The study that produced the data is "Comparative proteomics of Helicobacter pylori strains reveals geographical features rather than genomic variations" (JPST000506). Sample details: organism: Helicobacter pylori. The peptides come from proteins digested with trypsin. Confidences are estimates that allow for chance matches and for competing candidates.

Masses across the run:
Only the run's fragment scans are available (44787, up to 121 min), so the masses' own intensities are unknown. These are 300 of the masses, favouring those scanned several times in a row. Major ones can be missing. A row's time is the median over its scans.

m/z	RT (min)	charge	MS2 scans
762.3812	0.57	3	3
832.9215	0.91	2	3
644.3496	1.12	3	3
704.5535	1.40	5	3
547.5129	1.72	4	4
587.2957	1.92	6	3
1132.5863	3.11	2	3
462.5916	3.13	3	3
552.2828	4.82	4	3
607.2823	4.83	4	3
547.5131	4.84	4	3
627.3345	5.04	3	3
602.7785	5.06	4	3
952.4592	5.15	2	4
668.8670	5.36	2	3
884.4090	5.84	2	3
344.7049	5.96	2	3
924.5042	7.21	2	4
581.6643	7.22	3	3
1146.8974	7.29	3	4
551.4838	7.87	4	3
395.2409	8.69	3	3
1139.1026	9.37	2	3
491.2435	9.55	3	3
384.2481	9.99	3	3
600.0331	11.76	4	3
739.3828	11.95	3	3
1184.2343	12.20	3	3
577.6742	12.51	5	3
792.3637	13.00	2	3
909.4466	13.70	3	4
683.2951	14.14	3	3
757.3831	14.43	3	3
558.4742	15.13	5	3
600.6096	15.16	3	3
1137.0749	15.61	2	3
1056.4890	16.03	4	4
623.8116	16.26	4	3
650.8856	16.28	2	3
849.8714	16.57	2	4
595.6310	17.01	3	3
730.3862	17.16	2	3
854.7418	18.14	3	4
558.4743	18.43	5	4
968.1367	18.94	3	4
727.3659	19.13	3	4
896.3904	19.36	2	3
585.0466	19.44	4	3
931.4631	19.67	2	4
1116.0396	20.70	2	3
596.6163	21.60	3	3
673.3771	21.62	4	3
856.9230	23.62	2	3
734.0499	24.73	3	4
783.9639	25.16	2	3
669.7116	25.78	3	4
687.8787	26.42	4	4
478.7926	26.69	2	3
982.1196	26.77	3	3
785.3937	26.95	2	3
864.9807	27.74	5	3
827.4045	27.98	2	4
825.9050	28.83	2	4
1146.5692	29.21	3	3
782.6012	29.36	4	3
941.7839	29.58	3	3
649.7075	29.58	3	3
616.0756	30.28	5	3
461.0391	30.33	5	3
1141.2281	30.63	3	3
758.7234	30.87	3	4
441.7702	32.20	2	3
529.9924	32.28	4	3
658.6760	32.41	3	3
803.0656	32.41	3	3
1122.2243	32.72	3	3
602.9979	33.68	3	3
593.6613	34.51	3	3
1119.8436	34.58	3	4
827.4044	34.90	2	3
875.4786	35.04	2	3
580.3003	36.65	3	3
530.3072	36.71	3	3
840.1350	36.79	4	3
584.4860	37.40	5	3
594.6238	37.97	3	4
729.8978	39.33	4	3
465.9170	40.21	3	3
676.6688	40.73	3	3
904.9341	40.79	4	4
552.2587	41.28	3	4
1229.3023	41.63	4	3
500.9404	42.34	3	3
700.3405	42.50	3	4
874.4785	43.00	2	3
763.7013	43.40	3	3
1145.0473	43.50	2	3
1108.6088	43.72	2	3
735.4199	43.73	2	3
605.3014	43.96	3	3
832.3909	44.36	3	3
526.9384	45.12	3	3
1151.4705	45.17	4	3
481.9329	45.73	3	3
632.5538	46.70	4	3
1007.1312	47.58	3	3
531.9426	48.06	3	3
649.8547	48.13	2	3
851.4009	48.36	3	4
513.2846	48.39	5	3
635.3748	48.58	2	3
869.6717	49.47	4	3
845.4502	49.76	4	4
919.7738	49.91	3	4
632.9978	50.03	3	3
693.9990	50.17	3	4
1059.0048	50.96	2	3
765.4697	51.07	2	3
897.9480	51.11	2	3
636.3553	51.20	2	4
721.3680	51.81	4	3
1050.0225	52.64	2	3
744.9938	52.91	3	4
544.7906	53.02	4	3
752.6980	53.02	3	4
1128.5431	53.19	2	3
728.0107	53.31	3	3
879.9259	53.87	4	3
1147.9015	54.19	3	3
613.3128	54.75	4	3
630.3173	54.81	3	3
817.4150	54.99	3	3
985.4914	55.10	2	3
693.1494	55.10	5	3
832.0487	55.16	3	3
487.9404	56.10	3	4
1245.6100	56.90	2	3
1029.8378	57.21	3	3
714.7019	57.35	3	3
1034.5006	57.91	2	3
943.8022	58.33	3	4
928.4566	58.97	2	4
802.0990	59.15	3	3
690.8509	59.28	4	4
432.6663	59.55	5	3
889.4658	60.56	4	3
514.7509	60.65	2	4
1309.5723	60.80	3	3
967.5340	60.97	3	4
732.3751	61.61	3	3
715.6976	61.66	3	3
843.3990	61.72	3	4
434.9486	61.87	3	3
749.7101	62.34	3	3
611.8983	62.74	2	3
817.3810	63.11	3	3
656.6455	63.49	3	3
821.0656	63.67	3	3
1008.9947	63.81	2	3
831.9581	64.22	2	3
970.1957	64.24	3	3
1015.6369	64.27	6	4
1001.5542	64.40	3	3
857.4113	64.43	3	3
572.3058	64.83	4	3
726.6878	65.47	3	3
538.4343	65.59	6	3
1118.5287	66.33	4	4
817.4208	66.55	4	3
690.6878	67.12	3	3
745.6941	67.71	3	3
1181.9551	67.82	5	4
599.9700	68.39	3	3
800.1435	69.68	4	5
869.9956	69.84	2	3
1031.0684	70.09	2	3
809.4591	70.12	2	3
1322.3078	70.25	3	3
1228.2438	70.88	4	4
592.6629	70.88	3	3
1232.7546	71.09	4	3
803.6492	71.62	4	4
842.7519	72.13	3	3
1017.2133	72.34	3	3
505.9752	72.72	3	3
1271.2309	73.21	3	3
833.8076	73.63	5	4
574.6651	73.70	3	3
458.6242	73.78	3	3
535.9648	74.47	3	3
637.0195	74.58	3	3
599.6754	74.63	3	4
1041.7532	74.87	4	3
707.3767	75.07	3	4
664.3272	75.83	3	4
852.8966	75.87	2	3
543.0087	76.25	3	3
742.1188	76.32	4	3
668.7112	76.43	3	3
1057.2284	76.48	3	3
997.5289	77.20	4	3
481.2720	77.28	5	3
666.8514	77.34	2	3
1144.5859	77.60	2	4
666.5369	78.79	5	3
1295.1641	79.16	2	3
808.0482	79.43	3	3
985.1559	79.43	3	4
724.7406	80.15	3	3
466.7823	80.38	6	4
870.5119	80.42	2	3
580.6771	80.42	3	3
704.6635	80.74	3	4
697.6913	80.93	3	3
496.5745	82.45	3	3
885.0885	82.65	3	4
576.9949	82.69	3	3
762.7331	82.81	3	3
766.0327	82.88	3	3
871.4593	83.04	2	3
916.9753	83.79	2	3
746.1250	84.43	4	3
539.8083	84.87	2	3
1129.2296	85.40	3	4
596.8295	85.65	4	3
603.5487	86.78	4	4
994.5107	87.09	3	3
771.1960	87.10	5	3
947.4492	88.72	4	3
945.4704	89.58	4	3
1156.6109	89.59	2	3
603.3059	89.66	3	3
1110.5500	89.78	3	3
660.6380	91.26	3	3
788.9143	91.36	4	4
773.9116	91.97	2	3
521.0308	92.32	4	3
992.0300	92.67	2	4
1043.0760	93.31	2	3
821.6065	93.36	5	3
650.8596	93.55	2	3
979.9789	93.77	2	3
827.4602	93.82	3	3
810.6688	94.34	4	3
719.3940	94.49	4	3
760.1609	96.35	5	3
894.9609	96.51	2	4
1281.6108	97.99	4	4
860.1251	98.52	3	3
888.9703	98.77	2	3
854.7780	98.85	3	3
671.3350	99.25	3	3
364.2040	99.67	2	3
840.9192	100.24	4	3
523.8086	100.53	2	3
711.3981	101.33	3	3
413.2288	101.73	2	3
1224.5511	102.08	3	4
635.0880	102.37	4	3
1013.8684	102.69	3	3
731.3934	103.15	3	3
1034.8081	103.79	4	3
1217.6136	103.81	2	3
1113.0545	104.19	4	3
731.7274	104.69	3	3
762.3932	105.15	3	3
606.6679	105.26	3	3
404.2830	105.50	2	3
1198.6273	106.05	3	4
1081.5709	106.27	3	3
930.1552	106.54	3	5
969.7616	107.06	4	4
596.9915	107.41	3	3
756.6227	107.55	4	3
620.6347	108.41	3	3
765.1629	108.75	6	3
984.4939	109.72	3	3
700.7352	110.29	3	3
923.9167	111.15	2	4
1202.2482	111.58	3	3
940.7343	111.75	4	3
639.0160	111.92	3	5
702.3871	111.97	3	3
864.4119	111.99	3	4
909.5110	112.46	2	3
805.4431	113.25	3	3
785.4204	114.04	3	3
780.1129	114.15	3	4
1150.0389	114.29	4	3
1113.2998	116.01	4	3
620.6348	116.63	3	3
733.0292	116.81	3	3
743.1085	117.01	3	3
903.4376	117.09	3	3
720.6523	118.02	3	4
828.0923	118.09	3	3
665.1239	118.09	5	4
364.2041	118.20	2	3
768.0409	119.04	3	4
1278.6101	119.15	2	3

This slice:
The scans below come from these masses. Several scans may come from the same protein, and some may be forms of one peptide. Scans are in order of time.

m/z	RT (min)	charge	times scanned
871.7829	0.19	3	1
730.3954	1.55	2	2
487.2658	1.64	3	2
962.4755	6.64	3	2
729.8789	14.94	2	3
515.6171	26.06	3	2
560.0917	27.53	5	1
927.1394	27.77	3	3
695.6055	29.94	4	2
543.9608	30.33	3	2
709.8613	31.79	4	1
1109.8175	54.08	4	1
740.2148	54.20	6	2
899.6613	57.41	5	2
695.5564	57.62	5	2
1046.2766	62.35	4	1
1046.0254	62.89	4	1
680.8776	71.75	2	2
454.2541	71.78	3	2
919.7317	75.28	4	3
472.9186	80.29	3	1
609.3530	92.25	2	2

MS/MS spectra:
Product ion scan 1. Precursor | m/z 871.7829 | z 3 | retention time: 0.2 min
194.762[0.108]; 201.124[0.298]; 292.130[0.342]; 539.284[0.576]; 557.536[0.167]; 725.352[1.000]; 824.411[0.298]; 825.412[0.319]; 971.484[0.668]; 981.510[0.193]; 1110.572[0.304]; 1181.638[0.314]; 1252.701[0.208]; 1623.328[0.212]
Possible sequences:
1. TVQNVRPLSDAVAYQFVGEYQTK (90%)
Source protein: 2-oxoacid:ferredoxin oxidoreductase subunit alpha (RGC53_05220, A0A293SDE7)
Fragment matches: 539.284 = y4, 725.352 = y6, 824.411 = y7, 971.484 = y8, 201.124 = b2, 1110.572 = b10, 1181.638 = b11, 292.130 = YQ internal

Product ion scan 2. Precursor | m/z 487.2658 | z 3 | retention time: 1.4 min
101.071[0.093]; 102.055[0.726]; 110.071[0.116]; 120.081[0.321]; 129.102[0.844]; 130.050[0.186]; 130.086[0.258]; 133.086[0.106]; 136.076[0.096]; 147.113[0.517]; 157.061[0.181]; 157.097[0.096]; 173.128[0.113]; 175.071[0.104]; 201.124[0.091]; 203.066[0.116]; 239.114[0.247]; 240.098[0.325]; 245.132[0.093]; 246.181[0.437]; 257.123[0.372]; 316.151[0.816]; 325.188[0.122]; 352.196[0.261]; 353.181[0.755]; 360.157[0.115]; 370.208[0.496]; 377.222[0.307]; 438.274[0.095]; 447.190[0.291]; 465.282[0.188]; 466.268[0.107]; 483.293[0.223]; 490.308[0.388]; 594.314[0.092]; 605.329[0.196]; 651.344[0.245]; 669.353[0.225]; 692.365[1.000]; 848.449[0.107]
Possible sequences:
1. QQLIEGVSDLMVK (99%)
Source protein: Probable tautomerase HP_0924 (HP_0924, O25581) (or a close relative)
Fragment matches: 147.113 = y1, 246.181 = y2, 377.222 = y3, 490.308 = y4, 605.329 = y5, 692.365 = y6, 848.449 = y8, 257.123 = b2, 370.208 = b3, 483.293 = b4, 669.353 = b6, 129.102 = y1-H2O, 130.086 = y1-NH3, 239.114 = b2-H2O, 240.098 = b2-NH3, 352.196 = b3-H2O, 353.181 = b3-NH3, 465.282 = b4-H2O, 466.268 = b4-NH3, 594.314 = b5-H2O, 651.344 = b6-H2O, 101.071 = a1, 157.097 = GV internal, 175.071 = SD-CO internal, 203.066 = SD internal, 245.132 = LM internal, 316.151 = SDL internal, 360.157 = DLM internal, 447.190 = SDLM internal, 102.055 = imm(E)

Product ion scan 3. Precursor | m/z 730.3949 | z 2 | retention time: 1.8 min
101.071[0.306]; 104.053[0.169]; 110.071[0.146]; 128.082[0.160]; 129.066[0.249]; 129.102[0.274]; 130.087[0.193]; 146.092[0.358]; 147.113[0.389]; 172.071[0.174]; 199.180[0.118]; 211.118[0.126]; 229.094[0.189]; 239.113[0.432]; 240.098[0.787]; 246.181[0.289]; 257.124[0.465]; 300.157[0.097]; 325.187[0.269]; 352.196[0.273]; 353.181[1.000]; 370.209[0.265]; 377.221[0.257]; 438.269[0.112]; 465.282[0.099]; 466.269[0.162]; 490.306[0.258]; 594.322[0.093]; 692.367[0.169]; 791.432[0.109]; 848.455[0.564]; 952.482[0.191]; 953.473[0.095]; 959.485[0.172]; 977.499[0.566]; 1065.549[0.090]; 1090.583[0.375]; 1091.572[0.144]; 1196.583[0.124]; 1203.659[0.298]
Same neutral mass as scan 2, in a different charge state and at about the same time. Shared peaks include that scan's b2, b3, y1, y2, y3, y4, y6 and y8.
Possible sequences:
1. QQLIEGVSDLMVK (99%)
Source protein: Probable tautomerase HP_0924 (HP_0924, O25581) (or a close relative)
Fragment matches: 147.113 = y1, 246.181 = y2, 377.221 = y3, 490.306 = y4, 692.367 = y6, 791.432 = y7, 848.455 = y8, 977.499 = y9, 1090.583 = y10, 1203.659 = y11, 257.124 = b2, 370.209 = b3, 129.102 = y1-H2O, 130.087 = y1-NH3, 959.485 = y9-H2O, 239.113 = b2-H2O, 240.098 = b2-NH3, 352.196 = b3-H2O, 353.181 = b3-NH3, 465.282 = b4-H2O, 466.269 = b4-NH3, 594.322 = b5-H2O, 952.482 = b9-H2O, 1065.549 = b10-H2O, 101.071 = a1, 300.157 = IEG internal, 104.053 = imm(M)

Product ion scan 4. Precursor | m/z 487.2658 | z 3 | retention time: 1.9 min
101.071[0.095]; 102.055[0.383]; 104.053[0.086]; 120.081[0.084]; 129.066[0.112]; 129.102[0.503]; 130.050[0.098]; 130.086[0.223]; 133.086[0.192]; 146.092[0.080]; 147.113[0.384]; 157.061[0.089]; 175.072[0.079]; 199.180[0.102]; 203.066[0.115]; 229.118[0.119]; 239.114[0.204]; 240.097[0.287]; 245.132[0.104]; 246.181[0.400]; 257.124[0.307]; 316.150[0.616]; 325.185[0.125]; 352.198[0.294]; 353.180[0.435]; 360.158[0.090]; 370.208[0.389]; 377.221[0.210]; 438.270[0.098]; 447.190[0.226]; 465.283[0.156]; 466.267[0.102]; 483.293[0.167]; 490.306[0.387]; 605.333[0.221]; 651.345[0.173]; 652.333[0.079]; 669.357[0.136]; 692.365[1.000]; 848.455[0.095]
Same precursor as scan 2. The peaks in common include that scan's b6, y1, y2, y3, y4, y5, y6 and y8.
Possible sequences:
1. QQLIEGVSDLMVK (99%)
Source protein: Probable tautomerase HP_0924 (HP_0924, O25581) (or a close relative)
Fragment matches: 147.113 = y1, 246.181 = y2, 377.221 = y3, 490.306 = y4, 605.333 = y5, 692.365 = y6, 848.455 = y8, 257.124 = b2, 370.208 = b3, 483.293 = b4, 669.357 = b6, 129.102 = y1-H2O, 130.086 = y1-NH3, 239.114 = b2-H2O, 240.097 = b2-NH3, 352.198 = b3-H2O, 353.180 = b3-NH3, 465.283 = b4-H2O, 466.267 = b4-NH3, 651.345 = b6-H2O, 652.333 = b6-NH3, 101.071 = a1, 175.072 = SD-CO internal, 203.066 = SD internal, 229.118 = DL internal, 245.132 = LM internal, 316.150 = SDL internal, 360.158 = DLM internal, 447.190 = SDLM internal, 102.055 = imm(E), 104.053 = imm(M)

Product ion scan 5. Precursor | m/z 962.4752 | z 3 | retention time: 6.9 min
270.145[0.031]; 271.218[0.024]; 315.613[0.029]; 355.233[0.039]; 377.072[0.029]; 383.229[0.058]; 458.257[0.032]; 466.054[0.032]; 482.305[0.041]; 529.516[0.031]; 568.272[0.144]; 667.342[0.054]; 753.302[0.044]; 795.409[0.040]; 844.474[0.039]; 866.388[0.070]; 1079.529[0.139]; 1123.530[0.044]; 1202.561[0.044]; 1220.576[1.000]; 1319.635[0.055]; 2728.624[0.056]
Possible sequences: unassigned

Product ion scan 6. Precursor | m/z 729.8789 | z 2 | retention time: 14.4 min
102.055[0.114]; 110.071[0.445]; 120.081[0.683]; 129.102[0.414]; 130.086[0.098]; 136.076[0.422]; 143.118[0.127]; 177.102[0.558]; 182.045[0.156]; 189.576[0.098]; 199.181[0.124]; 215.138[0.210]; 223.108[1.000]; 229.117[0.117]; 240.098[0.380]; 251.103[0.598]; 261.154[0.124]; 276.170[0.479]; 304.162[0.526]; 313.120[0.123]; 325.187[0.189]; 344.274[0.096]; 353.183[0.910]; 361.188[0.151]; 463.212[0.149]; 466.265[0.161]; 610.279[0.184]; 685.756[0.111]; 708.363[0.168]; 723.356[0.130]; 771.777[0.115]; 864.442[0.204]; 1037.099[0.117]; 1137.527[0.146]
Possible sequences:
1. [Gln->pyro-Glu]-QQLIEGVSDLM[Oxidation]VK (90%)
Source protein: Probable tautomerase HP_0924 (HP_0924, O25581) (or a close relative)
Fragment matches: 708.363 = y6, 864.442 = y8, 240.098 = b2, 353.183 = b3, 466.265 = b4, 129.102 = y1-H2O, 130.086 = y1-NH3, 325.187 = a3, 102.055 = imm(E)

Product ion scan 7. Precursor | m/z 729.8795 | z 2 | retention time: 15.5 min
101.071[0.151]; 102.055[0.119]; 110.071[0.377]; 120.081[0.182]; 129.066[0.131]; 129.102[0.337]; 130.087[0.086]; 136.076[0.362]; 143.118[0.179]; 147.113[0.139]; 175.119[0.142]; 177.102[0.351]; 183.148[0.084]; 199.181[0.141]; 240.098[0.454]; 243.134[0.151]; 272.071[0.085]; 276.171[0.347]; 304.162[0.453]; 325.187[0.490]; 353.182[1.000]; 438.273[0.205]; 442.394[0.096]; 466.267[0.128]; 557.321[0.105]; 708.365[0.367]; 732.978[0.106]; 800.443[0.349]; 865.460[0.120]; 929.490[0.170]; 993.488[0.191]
Same precursor as scan 6. The peaks in common include scan 6's b2, b3, b4 and y6.
Possible sequences:
1. [Gln->pyro-Glu]-QQLIEGVSDLM[Oxidation]VK (90%)
Source protein: Probable tautomerase HP_0924 (HP_0924, O25581) (or a close relative)
Fragment matches: 147.113 = y1, 708.365 = y6, 993.488 = y9, 240.098 = b2, 353.182 = b3, 466.267 = b4, 129.102 = y1-H2O, 130.087 = y1-NH3, 929.490 = y9-CH4SO, 325.187 = a3, 438.273 = a4, 101.071 = imm(Q), 102.055 = imm(E)

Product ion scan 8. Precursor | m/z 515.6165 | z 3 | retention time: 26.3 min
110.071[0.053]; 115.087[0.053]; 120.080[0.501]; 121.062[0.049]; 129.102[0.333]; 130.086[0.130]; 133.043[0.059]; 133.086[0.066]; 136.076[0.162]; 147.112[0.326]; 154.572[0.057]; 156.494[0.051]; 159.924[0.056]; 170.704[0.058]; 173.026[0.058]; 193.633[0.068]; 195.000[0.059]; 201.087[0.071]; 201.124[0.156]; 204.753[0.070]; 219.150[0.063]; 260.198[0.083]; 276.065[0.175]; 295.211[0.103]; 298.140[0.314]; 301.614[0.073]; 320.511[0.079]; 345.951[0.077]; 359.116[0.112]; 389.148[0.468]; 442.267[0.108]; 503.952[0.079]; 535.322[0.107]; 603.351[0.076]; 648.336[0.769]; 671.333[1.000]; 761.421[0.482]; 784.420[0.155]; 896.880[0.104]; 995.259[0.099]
Possible sequences:
1. KAIENDLIDC[Carbamidomethyl]LLK (99%)
Source protein: Flagellar assembly protein FliH (C2R92_01050, A0A2T6T671)
Fragment matches: 147.112 = y1, 260.198 = y2, 648.336 = y5, 761.421 = y6, 442.267 = b4, 671.333 = b6, 784.420 = b7, 129.102 = y1-H2O, 130.086 = y1-NH3, 295.211 = b3-H2O, 276.065 = DC[Carbamidomethyl] internal, 359.116 = END internal, 389.148 = IDC[Carbamidomethyl] internal, 133.043 = imm(C(cam))

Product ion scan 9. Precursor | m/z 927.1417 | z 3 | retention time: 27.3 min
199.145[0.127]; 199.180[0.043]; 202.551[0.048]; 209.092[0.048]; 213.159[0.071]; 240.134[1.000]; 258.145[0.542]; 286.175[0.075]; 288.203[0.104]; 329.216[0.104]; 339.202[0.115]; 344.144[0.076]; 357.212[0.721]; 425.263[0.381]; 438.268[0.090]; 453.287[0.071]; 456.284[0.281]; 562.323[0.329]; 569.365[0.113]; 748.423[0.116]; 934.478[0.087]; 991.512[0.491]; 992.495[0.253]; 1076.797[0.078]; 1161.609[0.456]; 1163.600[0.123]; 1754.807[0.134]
Possible sequences:
1. ASVVVIIDEVDSNNYGLGGESVHHLR (90%)
Source protein: a variant or close relative of Probable tautomerase HP_0924 (HP_0924, O25581)
Fragment matches: 288.203 = y2, 425.263 = y3, 562.323 = y4, 748.423 = y6, 934.478 = y8, 991.512 = y9, 1161.609 = y11, 1754.807 = y16, 258.145 = b3, 357.212 = b4, 456.284 = b5, 569.365 = b6, 240.134 = b3-H2O, 339.202 = b4-H2O, 438.268 = b5-H2O, 329.216 = a4, 199.145 = VV internal, 213.159 = VI internal, 286.175 = SVV internal, 344.144 = DEV internal

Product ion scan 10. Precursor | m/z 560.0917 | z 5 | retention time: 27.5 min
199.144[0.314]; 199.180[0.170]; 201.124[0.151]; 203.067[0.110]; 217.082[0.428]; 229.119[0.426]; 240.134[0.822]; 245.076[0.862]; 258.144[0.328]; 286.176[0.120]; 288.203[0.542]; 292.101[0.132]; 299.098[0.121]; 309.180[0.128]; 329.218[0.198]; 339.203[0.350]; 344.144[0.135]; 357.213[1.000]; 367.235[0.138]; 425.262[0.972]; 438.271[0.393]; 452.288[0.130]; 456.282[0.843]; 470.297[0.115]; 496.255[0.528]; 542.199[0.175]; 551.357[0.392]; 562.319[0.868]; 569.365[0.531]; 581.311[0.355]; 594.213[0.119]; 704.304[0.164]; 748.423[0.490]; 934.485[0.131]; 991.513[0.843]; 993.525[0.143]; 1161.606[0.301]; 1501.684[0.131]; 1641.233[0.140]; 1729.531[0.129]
Possible sequences:
1. ASIVVIIDEVDSNNYGLGGESVHHLR isolated at M+3 (80%)
2. ASVIVIIDEVDSNNYGLGGESVHHLR isolated at M+3 (10%)
The order of two neighbouring residues is in doubt.
Source protein: Probable tautomerase HP_0924 (HP_0924, O25581), if the peptide is right
Fragment matches (first sequence): 288.203 = y2, 425.262 = y3, 562.319 = y4, 748.423 = y6, 934.485 = y8, 991.513 = y9, 496.255 = y9++, 1161.606 = y11, 581.311 = y11++, 470.297 = b5, 452.288 = b5-H2O, 344.144 = DEV internal

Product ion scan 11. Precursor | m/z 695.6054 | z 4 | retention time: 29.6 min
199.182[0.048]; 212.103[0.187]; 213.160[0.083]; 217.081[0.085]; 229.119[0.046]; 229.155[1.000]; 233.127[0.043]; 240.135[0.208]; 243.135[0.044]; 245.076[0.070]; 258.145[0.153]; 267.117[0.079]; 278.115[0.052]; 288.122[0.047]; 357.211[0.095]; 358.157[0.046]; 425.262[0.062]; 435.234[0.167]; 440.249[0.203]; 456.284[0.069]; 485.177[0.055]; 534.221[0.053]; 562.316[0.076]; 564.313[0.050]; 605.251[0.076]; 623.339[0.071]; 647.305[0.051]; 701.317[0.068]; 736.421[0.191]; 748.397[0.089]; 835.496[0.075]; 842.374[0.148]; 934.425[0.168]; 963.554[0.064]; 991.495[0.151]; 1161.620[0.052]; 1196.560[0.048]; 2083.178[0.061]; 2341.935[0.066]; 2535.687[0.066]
Same neutral mass as scan 9, in a different charge state, but 2 min later. Shared peaks include that scan's b3, b4, b5, y3, y4, y9 and y11.
Possible sequences:
1. ASVVVIIDEVDSNNYGLGGESVHHLR (90%)
Source protein: a variant or close relative of Probable tautomerase HP_0924 (HP_0924, O25581)
Fragment matches: 425.262 = y3, 562.316 = y4, 991.495 = y9, 1161.620 = y11, 258.145 = b3, 357.211 = b4, 456.284 = b5, 240.135 = b3-H2O

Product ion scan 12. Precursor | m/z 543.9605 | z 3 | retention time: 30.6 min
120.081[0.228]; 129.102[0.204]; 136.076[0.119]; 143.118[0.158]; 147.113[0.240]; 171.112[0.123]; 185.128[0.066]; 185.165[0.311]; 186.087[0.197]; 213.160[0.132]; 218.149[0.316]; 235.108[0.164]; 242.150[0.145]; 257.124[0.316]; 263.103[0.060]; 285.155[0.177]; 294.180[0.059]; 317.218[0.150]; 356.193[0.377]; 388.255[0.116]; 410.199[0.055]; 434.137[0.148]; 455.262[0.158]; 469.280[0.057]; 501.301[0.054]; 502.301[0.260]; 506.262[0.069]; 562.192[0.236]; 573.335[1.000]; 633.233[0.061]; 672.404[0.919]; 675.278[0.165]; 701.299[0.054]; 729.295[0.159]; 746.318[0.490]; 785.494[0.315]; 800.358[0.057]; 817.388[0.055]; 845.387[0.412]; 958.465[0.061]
Possible sequences: not identified

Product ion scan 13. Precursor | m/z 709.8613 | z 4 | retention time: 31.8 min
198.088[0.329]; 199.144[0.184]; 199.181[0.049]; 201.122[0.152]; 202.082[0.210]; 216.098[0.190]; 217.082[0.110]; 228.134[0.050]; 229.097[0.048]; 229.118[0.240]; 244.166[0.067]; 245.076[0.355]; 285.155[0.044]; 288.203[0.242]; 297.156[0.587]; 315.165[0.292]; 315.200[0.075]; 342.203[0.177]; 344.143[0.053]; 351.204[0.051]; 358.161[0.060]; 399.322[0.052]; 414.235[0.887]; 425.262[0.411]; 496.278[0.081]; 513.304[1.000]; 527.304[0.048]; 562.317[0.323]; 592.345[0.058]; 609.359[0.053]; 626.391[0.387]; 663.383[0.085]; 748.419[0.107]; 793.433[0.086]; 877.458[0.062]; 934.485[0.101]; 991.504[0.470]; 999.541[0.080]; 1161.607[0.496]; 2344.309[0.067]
Possible sequences:
1. [Carbamyl]-ASIVVIIDEVDSNNYGLGGESVHHLR (85%)
Source protein: Probable tautomerase HP_0924 (HP_0924, O25581)
Fragment matches: 288.203 = y2, 425.262 = y3, 562.317 = y4, 748.419 = y6, 877.458 = y7, 934.485 = y8, 991.504 = y9, 1161.607 = y11, 202.082 = b2, 315.165 = b3, 414.235 = b4, 513.304 = b5, 626.391 = b6, 297.156 = b3-H2O, 199.144 = VV internal, 201.122 = SI internal, 217.082 = ES internal, 228.134 = GLG internal, 229.118 = ID internal, 245.076 = DE internal, 285.155 = GLGG internal, 342.203 = IID internal, 344.143 = DEV internal, 358.161 = IDE internal

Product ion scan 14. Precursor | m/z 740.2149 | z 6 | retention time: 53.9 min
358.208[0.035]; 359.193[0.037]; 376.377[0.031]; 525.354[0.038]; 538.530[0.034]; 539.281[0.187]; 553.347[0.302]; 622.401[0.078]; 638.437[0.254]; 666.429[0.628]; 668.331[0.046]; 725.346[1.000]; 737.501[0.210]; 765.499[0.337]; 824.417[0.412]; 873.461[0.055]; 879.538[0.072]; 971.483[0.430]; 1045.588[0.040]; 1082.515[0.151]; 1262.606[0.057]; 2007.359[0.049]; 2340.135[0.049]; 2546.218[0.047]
Against scan 1, the neutral mass is about 1822.92 Da heavier. Recurring here: scan 1's y4, y6, y7 and y8.
Possible sequences:
1. VRVPTIVNQDGFLC[Carbamidomethyl]SHTVQNVRPLSDAVAYQFVGEYQTK (90%)
Source protein: 2-oxoacid:ferredoxin oxidoreductase subunit alpha (RGC53_05220, A0A293SDE7)
Fragment matches: 539.281 = y4, 668.331 = y5, 725.346 = y6, 824.417 = y7, 971.483 = y8, 1262.606 = y10, 553.347 = b5, 666.429 = b6, 765.499 = b7, 879.538 = b8, 873.461 = b23+++, 358.208 = y3-H2O, 359.193 = y3-NH3, 1082.515 = y9-NH3, 525.354 = a5, 638.437 = a6, 737.501 = a7

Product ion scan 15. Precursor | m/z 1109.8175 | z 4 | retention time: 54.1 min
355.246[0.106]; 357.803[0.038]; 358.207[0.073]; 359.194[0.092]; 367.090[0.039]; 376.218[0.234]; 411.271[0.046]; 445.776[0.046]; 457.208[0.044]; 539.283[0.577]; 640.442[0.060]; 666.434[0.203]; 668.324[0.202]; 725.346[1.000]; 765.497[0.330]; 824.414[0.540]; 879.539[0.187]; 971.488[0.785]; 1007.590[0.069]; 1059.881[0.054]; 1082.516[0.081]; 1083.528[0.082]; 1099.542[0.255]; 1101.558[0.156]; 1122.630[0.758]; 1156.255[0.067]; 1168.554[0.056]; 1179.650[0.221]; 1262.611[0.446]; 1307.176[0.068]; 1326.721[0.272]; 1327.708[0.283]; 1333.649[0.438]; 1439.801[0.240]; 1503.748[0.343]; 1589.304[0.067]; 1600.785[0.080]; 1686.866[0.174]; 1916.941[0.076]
Same neutral mass as scan 14, at another charge and at about the same time. Recurring here: scan 14's b7, b8, y4, y5, y6, y7, y8 and y10.
Possible sequences:
1. VRVPTIVNQDGFLC[Carbamidomethyl]SHTVQNVRPLSDAVAYQFVGEYQTK (99%)
Source protein: 2-oxoacid:ferredoxin oxidoreductase subunit alpha (RGC53_05220, A0A293SDE7)
Fragment matches: 376.218 = y3, 539.283 = y4, 668.324 = y5, 725.346 = y6, 824.414 = y7, 971.488 = y8, 1099.542 = y9, 1262.611 = y10, 1333.649 = y11, 1503.748 = y13, 1307.176 = y23++, 355.246 = b3, 666.434 = b6, 765.497 = b7, 879.539 = b8, 1007.590 = b9, 1122.630 = b10, 1179.650 = b11, 1326.721 = b12, 1439.801 = b13, 1686.866 = b15, 358.207 = y3-H2O, 359.194 = y3-NH3, 1082.516 = y9-NH3, 1600.785 = y14-H2O, 457.208 = VNQD internal, 1083.528 = y9-NH3 13C

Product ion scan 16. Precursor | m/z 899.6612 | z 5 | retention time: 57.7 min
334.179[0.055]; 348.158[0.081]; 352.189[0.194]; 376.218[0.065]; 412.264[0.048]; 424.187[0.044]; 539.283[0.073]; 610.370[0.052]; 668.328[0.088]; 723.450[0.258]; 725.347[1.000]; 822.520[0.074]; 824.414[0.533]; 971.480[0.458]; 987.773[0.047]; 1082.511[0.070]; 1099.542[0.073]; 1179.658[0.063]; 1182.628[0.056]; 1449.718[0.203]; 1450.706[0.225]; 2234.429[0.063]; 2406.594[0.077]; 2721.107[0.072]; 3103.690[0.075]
Possible sequences:
1. VRVPTIVNQDGFLC[Carbamidomethyl]SHTVQNVRPLSDEVAYQFVGEYQTK (60%)
Source protein: a variant or close relative of 2-oxoacid:ferredoxin oxidoreductase subunit alpha (RGC53_05220, A0A293SDE7), if the peptide is right
Fragment matches: 376.218 = y3, 539.283 = y4, 668.328 = y5, 725.347 = y6, 824.414 = y7, 971.480 = y8, 1099.542 = y9, 1179.658 = b11, 1082.511 = y9-NH3, 334.179 = VAY internal

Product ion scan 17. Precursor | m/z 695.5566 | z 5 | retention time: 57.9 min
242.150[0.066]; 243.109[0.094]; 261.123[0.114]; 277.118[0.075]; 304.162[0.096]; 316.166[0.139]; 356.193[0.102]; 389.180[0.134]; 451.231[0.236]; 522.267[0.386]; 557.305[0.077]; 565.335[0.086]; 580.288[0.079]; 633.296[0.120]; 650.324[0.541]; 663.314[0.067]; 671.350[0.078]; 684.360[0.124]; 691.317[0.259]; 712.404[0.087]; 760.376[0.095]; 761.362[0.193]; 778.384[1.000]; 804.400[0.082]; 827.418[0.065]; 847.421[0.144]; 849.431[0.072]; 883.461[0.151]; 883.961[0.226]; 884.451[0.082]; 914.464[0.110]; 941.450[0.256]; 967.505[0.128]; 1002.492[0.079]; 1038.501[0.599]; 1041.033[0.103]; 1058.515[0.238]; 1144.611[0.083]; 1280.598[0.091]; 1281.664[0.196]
Possible sequences:
1. RYENQILNIHHSFLPAFIGANPYQQAFER (99%)
Source protein: Formyltetrahydrofolate deformylase (purU, O25975)
Fragment matches: 304.162 = y2, 451.231 = y3, 522.267 = y4, 650.324 = y5, 778.384 = y6, 941.450 = y7, 1038.501 = y8, 1280.598 = y11, 691.317 = b5, 804.400 = b6, 1144.611 = b9, 1281.664 = b10, 883.461 = b14++, 967.505 = b16++, 1041.033 = b17++, 633.296 = y5-NH3, 760.376 = y6-H2O, 761.362 = y6-NH3, 242.150 = QI internal, 243.109 = NQ internal, 261.123 = PY internal, 277.118 = FE internal, 316.166 = PAF internal, 356.193 = NQI internal, 389.180 = PYQ internal, 557.305 = PAFIGA internal, 883.961 = b14++ 13C

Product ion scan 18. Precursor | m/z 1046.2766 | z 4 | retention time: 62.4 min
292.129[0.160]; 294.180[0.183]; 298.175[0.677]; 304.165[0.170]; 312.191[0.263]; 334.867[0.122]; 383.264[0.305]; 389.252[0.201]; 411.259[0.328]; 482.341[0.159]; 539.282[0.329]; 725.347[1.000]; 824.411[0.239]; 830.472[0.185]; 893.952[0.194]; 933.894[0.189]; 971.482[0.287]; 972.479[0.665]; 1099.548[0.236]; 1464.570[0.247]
Possible sequences:
1. VPTIVNQDGFLC[Carbamidomethyl]SHTVQNVRPLSDAVAYQFVGEYQTK isolated at M+1 (55%)
Source protein: 2-oxoacid:ferredoxin oxidoreductase subunit alpha (RGC53_05220, A0A293SDE7), if the peptide is right
Fragment matches: 539.282 = y4, 725.347 = y6, 824.411 = y7, 971.482 = y8, 1099.548 = y9, 298.175 = b3, 411.259 = b4, 383.264 = a4, 292.129 = YQ internal, 294.180 = PTI-H2O internal, 304.165 = FVG internal, 312.191 = PTI internal, 972.479 = y8 13C

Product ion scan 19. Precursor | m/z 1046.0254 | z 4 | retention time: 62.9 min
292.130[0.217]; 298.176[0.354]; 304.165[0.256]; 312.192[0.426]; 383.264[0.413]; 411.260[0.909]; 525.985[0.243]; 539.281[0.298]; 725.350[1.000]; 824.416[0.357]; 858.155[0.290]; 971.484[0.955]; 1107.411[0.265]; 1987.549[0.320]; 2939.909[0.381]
Compared with scan 15, the neutral mass is about 255.17 Da lighter. Shared peaks include scan 15's y4, y6, y7 and y8. Moved by the same mass: that scan's b6 to 411.260 (b4 here).
Possible sequences:
1. VPTIVNQDGFLC[Carbamidomethyl]SHTVQNVRPLSDAVAYQFVGEYQTK (60%)
Source protein: 2-oxoacid:ferredoxin oxidoreductase subunit alpha (RGC53_05220, A0A293SDE7), if the peptide is right
Fragment matches: 539.281 = y4, 725.350 = y6, 824.416 = y7, 971.484 = y8, 298.176 = b3, 411.260 = b4, 383.264 = a4, 292.130 = YQ internal, 304.165 = FVG internal, 312.192 = PTI internal

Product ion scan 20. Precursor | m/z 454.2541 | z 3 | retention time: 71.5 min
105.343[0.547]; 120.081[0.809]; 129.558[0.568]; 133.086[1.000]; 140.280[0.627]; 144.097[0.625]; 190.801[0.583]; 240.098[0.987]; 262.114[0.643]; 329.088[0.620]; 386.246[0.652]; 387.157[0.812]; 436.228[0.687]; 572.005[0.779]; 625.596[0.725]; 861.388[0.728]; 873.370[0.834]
Possible sequences:
1. EQELINLFNLK (60%)
Source protein: Restriction endonuclease (EC547_04000, A0AB37V081), if the peptide is right
Fragment matches: 387.157 = b3, 240.098 = b2-H2O, 120.081 = imm(F)

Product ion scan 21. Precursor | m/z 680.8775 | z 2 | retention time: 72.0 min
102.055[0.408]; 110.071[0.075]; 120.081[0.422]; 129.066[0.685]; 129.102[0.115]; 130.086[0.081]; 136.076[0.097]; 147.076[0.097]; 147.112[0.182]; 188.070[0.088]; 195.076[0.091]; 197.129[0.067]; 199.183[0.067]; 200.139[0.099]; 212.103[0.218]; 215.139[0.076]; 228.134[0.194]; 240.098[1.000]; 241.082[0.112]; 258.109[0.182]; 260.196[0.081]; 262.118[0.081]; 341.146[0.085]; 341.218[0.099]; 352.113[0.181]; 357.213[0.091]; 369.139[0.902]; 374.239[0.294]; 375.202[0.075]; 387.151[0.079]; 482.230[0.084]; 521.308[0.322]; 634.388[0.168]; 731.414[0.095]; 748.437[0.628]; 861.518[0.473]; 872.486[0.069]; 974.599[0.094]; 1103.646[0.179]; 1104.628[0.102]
Possible sequences:
1. EQELINLFNLK (99%)
Source protein: Restriction endonuclease (EC547_04000, A0AB37V081)
Fragment matches: 147.112 = y1, 260.196 = y2, 374.239 = y3, 521.308 = y4, 634.388 = y5, 748.437 = y6, 861.518 = y7, 974.599 = y8, 1103.646 = y9, 258.109 = b2, 387.151 = b3, 129.102 = y1-H2O, 130.086 = y1-NH3, 357.213 = y3-NH3, 731.414 = y6-NH3, 240.098 = b2-H2O, 241.082 = b2-NH3, 369.139 = b3-H2O, 102.055 = a1, 200.139 = IN-CO internal, 228.134 = IN internal, 262.118 = FN internal, 341.218 = LIN internal, 375.202 = NLF internal, 120.081 = imm(F)

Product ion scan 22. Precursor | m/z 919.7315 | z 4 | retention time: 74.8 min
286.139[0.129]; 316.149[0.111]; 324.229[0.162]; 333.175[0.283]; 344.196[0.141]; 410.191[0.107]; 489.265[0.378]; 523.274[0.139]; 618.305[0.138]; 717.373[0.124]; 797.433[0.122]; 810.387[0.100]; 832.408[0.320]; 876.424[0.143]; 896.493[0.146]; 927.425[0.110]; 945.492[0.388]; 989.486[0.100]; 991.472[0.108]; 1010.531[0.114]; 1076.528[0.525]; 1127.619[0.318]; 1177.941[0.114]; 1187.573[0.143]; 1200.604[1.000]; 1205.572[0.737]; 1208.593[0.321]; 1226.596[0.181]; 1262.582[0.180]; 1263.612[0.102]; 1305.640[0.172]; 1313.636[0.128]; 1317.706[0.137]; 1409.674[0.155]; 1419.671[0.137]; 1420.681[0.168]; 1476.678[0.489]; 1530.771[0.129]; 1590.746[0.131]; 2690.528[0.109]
Possible sequences:
1. VIGATAHFVNESLDAGPIILQDTLPINHNYSVEK (30%)
2. VIGATAHFVNESLDAGPIIIQDTLPINHNYSVEK (30%)
These differ only by I and L, which have the same mass.
Source protein: Formyltetrahydrofolate deformylase (purU, O25975), if the peptide is right
Fragment matches (first sequence): 876.424 = y7, 1200.604 = y10, 797.433 = b8, 896.493 = b9, 1010.531 = b10, 1226.596 = b12, 1208.593 = b12-H2O, 316.149 = SLD internal, 324.229 = PII internal

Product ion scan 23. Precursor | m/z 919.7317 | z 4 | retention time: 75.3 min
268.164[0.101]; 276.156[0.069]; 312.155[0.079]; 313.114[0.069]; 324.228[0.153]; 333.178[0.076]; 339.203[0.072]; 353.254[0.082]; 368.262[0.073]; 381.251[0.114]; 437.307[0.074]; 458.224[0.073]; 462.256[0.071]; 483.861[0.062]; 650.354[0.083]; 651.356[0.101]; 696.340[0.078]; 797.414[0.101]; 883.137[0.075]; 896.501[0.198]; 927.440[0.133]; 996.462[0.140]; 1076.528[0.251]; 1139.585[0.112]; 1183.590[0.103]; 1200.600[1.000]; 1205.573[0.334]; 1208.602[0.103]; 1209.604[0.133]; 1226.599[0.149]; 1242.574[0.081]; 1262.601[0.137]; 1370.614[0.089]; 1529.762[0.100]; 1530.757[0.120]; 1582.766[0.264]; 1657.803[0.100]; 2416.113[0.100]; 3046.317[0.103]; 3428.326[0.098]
Possible sequences:
1. VIGATAHFVNESLDAGPIILQDTLPINHNYSVEK (45%)
2. VIGATAHFVNESLDAGPIIIQDTLPINHNYSVEK (45%)
These differ only by I and L, which have the same mass.
Source protein: Formyltetrahydrofolate deformylase (purU, O25975)
Fragment matches (first sequence): 276.156 = y2, 462.256 = y4, 1200.600 = y10, 1529.762 = y13, 1657.803 = y14, 650.354 = b7, 896.501 = b9, 1139.585 = b11, 1226.599 = b12, 1582.766 = b16, 1183.590 = y10-NH3, 1208.602 = b12-H2O, 1209.604 = b12-NH3, 268.164 = GPI internal, 324.228 = PII internal, 339.203 = AGPI internal, 381.251 = GPII internal, 458.224 = LQDT internal, 1530.757 = y13 13C

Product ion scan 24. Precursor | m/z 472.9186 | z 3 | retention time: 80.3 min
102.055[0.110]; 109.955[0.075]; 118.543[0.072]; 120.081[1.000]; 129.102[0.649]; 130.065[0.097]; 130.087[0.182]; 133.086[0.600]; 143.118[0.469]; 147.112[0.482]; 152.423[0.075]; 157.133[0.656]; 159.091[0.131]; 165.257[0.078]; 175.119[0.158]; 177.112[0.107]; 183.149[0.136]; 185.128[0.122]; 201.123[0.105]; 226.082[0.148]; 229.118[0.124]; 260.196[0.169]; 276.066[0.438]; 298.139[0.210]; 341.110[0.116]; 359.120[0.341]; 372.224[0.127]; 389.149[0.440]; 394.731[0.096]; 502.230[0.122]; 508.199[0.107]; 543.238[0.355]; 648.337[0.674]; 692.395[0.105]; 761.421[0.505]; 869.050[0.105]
Relative to scan 8, this peptide measures about 128.09 Da lighter. The peaks in common include scan 8's y1, y2, y5 and y6. Shifted by that mass: that scan's b6 to 543.238 (b5 here).
Possible sequences:
1. AIENDLIDC[Carbamidomethyl]LLK (99%)
Source protein: Flagellar assembly protein FliH (C2R92_01050, A0A2T6T671)
Fragment matches: 147.112 = y1, 260.196 = y2, 648.337 = y5, 761.421 = y6, 185.128 = b2, 543.238 = b5, 129.102 = y1-H2O, 130.087 = y1-NH3, 157.133 = a2, 341.110 = END-H2O internal, 359.120 = END internal, 389.149 = IDC[Carbamidomethyl] internal, 502.230 = LIDC[Carbamidomethyl] internal, 102.055 = imm(E)

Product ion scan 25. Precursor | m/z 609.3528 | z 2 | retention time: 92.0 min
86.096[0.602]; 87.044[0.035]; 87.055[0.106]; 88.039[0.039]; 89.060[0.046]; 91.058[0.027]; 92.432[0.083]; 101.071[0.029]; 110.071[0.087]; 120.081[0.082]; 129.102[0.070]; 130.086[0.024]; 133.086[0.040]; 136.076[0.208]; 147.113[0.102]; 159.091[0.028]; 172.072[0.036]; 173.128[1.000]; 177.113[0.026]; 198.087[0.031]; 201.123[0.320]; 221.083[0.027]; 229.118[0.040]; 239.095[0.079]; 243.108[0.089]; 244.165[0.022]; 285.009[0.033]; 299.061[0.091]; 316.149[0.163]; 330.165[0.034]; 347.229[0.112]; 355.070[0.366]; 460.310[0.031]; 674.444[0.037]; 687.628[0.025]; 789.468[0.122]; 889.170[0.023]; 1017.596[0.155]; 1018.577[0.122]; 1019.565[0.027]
Possible sequences:
1. SLDLDTLLSLK (99%)
Source protein: Uncharacterized protein (BCM300_00783, A0A1V3AJ44)
Fragment matches: 147.113 = y1, 347.229 = y3, 460.310 = y4, 674.444 = y6, 789.468 = y7, 201.123 = b2, 316.149 = b3, 129.102 = y1-H2O, 130.086 = y1-NH3, 173.128 = a2, 229.118 = LD internal, 330.165 = LDT internal, 86.096 = imm(L/I), 88.039 = imm(D)

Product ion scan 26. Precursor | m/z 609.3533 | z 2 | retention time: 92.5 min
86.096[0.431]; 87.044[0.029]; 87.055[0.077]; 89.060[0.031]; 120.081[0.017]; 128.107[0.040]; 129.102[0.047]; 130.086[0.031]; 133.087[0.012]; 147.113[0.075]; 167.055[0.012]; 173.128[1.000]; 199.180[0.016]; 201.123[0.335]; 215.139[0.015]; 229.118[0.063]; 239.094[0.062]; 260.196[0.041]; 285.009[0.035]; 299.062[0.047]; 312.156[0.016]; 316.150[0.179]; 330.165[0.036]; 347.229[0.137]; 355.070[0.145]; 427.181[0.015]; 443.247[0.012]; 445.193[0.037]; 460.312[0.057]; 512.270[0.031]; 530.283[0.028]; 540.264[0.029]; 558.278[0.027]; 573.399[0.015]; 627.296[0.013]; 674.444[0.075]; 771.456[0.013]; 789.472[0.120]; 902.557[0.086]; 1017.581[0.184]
Same precursor as scan 25. Shared peaks include scan 25's b2, b3, y1, y3, y4, y6 and y7.
Possible sequences:
1. SLDLDTLLSLK (99%)
Source protein: Uncharacterized protein (BCM300_00783, A0A1V3AJ44)
Fragment matches: 147.113 = y1, 260.196 = y2, 347.229 = y3, 460.312 = y4, 573.399 = y5, 674.444 = y6, 789.472 = y7, 902.557 = y8, 1017.581 = y9, 201.123 = b2, 316.150 = b3, 129.102 = y1-H2O, 130.086 = y1-NH3, 771.456 = y7-H2O, 627.296 = b6-H2O, 173.128 = a2, 215.139 = TL internal, 229.118 = LD internal, 312.156 = LDT-H2O internal, 330.165 = LDT internal, 443.247 = LDTL internal, 445.193 = DLDT internal, 86.096 = imm(L/I)

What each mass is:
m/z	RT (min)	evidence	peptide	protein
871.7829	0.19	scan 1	TVQNVRPLSDAVAYQFVGEYQTK	2-oxoacid:ferredoxin oxidoreductase subunit alpha (A0A293SDE7)
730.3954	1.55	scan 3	QQLIEGVSDLMVK	HP_0924 (or a close relative)
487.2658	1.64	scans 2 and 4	QQLIEGVSDLMVK	HP_0924 (or a close relative)
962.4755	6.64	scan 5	unknown	-
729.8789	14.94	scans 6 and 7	[Gln->pyro-Glu]-QQLIEGVSDLM[Oxidation]VK	HP_0924 (or a close relative)
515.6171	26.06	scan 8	KAIENDLIDC[Carbamidomethyl]LLK	Flagellar assembly protein FliH (A0A2T6T671)
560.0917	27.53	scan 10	ASIVVIIDEVDSNNYGLGGESVHHLR isolated at M+3 (uncertain)	HP_0924, if the peptide is right
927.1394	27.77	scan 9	ASVVVIIDEVDSNNYGLGGESVHHLR	a variant or close relative of HP_0924
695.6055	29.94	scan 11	ASVVVIIDEVDSNNYGLGGESVHHLR	a variant or close relative of HP_0924
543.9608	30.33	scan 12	unknown	-
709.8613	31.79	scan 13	[Carbamyl]-ASIVVIIDEVDSNNYGLGGESVHHLR	HP_0924
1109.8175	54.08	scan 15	VRVPTIVNQDGFLC[Carbamidomethyl]SHTVQNVRPLSDAVAYQFVGEYQTK	2-oxoacid:ferredoxin oxidoreductase subunit alpha (A0A293SDE7)
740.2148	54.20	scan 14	VRVPTIVNQDGFLC[Carbamidomethyl]SHTVQNVRPLSDAVAYQFVGEYQTK	2-oxoacid:ferredoxin oxidoreductase subunit alpha (A0A293SDE7)
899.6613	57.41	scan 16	VRVPTIVNQDGFLC[Carbamidomethyl]SHTVQNVRPLSDEVAYQFVGEYQTK (uncertain)	a variant or close relative of 2-oxoacid:ferredoxin oxidoreductase subunit alpha (A0A293SDE7), if the peptide is right
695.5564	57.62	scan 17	RYENQILNIHHSFLPAFIGANPYQQAFER	purU
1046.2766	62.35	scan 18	VPTIVNQDGFLC[Carbamidomethyl]SHTVQNVRPLSDAVAYQFVGEYQTK isolated at M+1 (uncertain)	2-oxoacid:ferredoxin oxidoreductase subunit alpha (A0A293SDE7), if the peptide is right
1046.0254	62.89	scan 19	VPTIVNQDGFLC[Carbamidomethyl]SHTVQNVRPLSDAVAYQFVGEYQTK (uncertain)	2-oxoacid:ferredoxin oxidoreductase subunit alpha (A0A293SDE7), if the peptide is right
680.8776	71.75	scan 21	EQELINLFNLK	Restriction endonuclease (A0AB37V081)
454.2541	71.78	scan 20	EQELINLFNLK (uncertain)	Restriction endonuclease (A0AB37V081), if the peptide is right
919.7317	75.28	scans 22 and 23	VIGATAHFVNESLDAGPIILQDTLPINHNYSVEK (I or L uncertain)	purU
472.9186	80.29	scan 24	AIENDLIDC[Carbamidomethyl]LLK	Flagellar assembly protein FliH (A0A2T6T671)
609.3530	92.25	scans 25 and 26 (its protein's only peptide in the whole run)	SLDLDTLLSLK	Uncharacterized protein (A0A1V3AJ44) (rests on one peptide)

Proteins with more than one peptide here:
- Scans 1, 14 and 15: 2 peptides of 2-oxoacid:ferredoxin oxidoreductase subunit alpha (RGC53_05220, A0A293SDE7). These scans cover residues 165-203 of its 407 residues. Scans 16, 18 and 19 may belong here too.
- Scans 2, 3, 4, 6, 7, 9, 11 and 13: 3 peptides of Probable tautomerase HP_0924 (HP_0924, O25581) or of its close relatives. Scan 10 may belong here too.
- Scans 8 and 24: 2 peptides of Flagellar assembly protein FliH (C2R92_01050, A0A2T6T671). These scans cover residues 54-66 of its 258 residues.
- Scans 17 and 23: 2 peptides of Formyltetrahydrofolate deformylase (purU, O25975). These scans cover residues 193-221 and 225-258 of its 293 residues. Scan 22 may belong here too.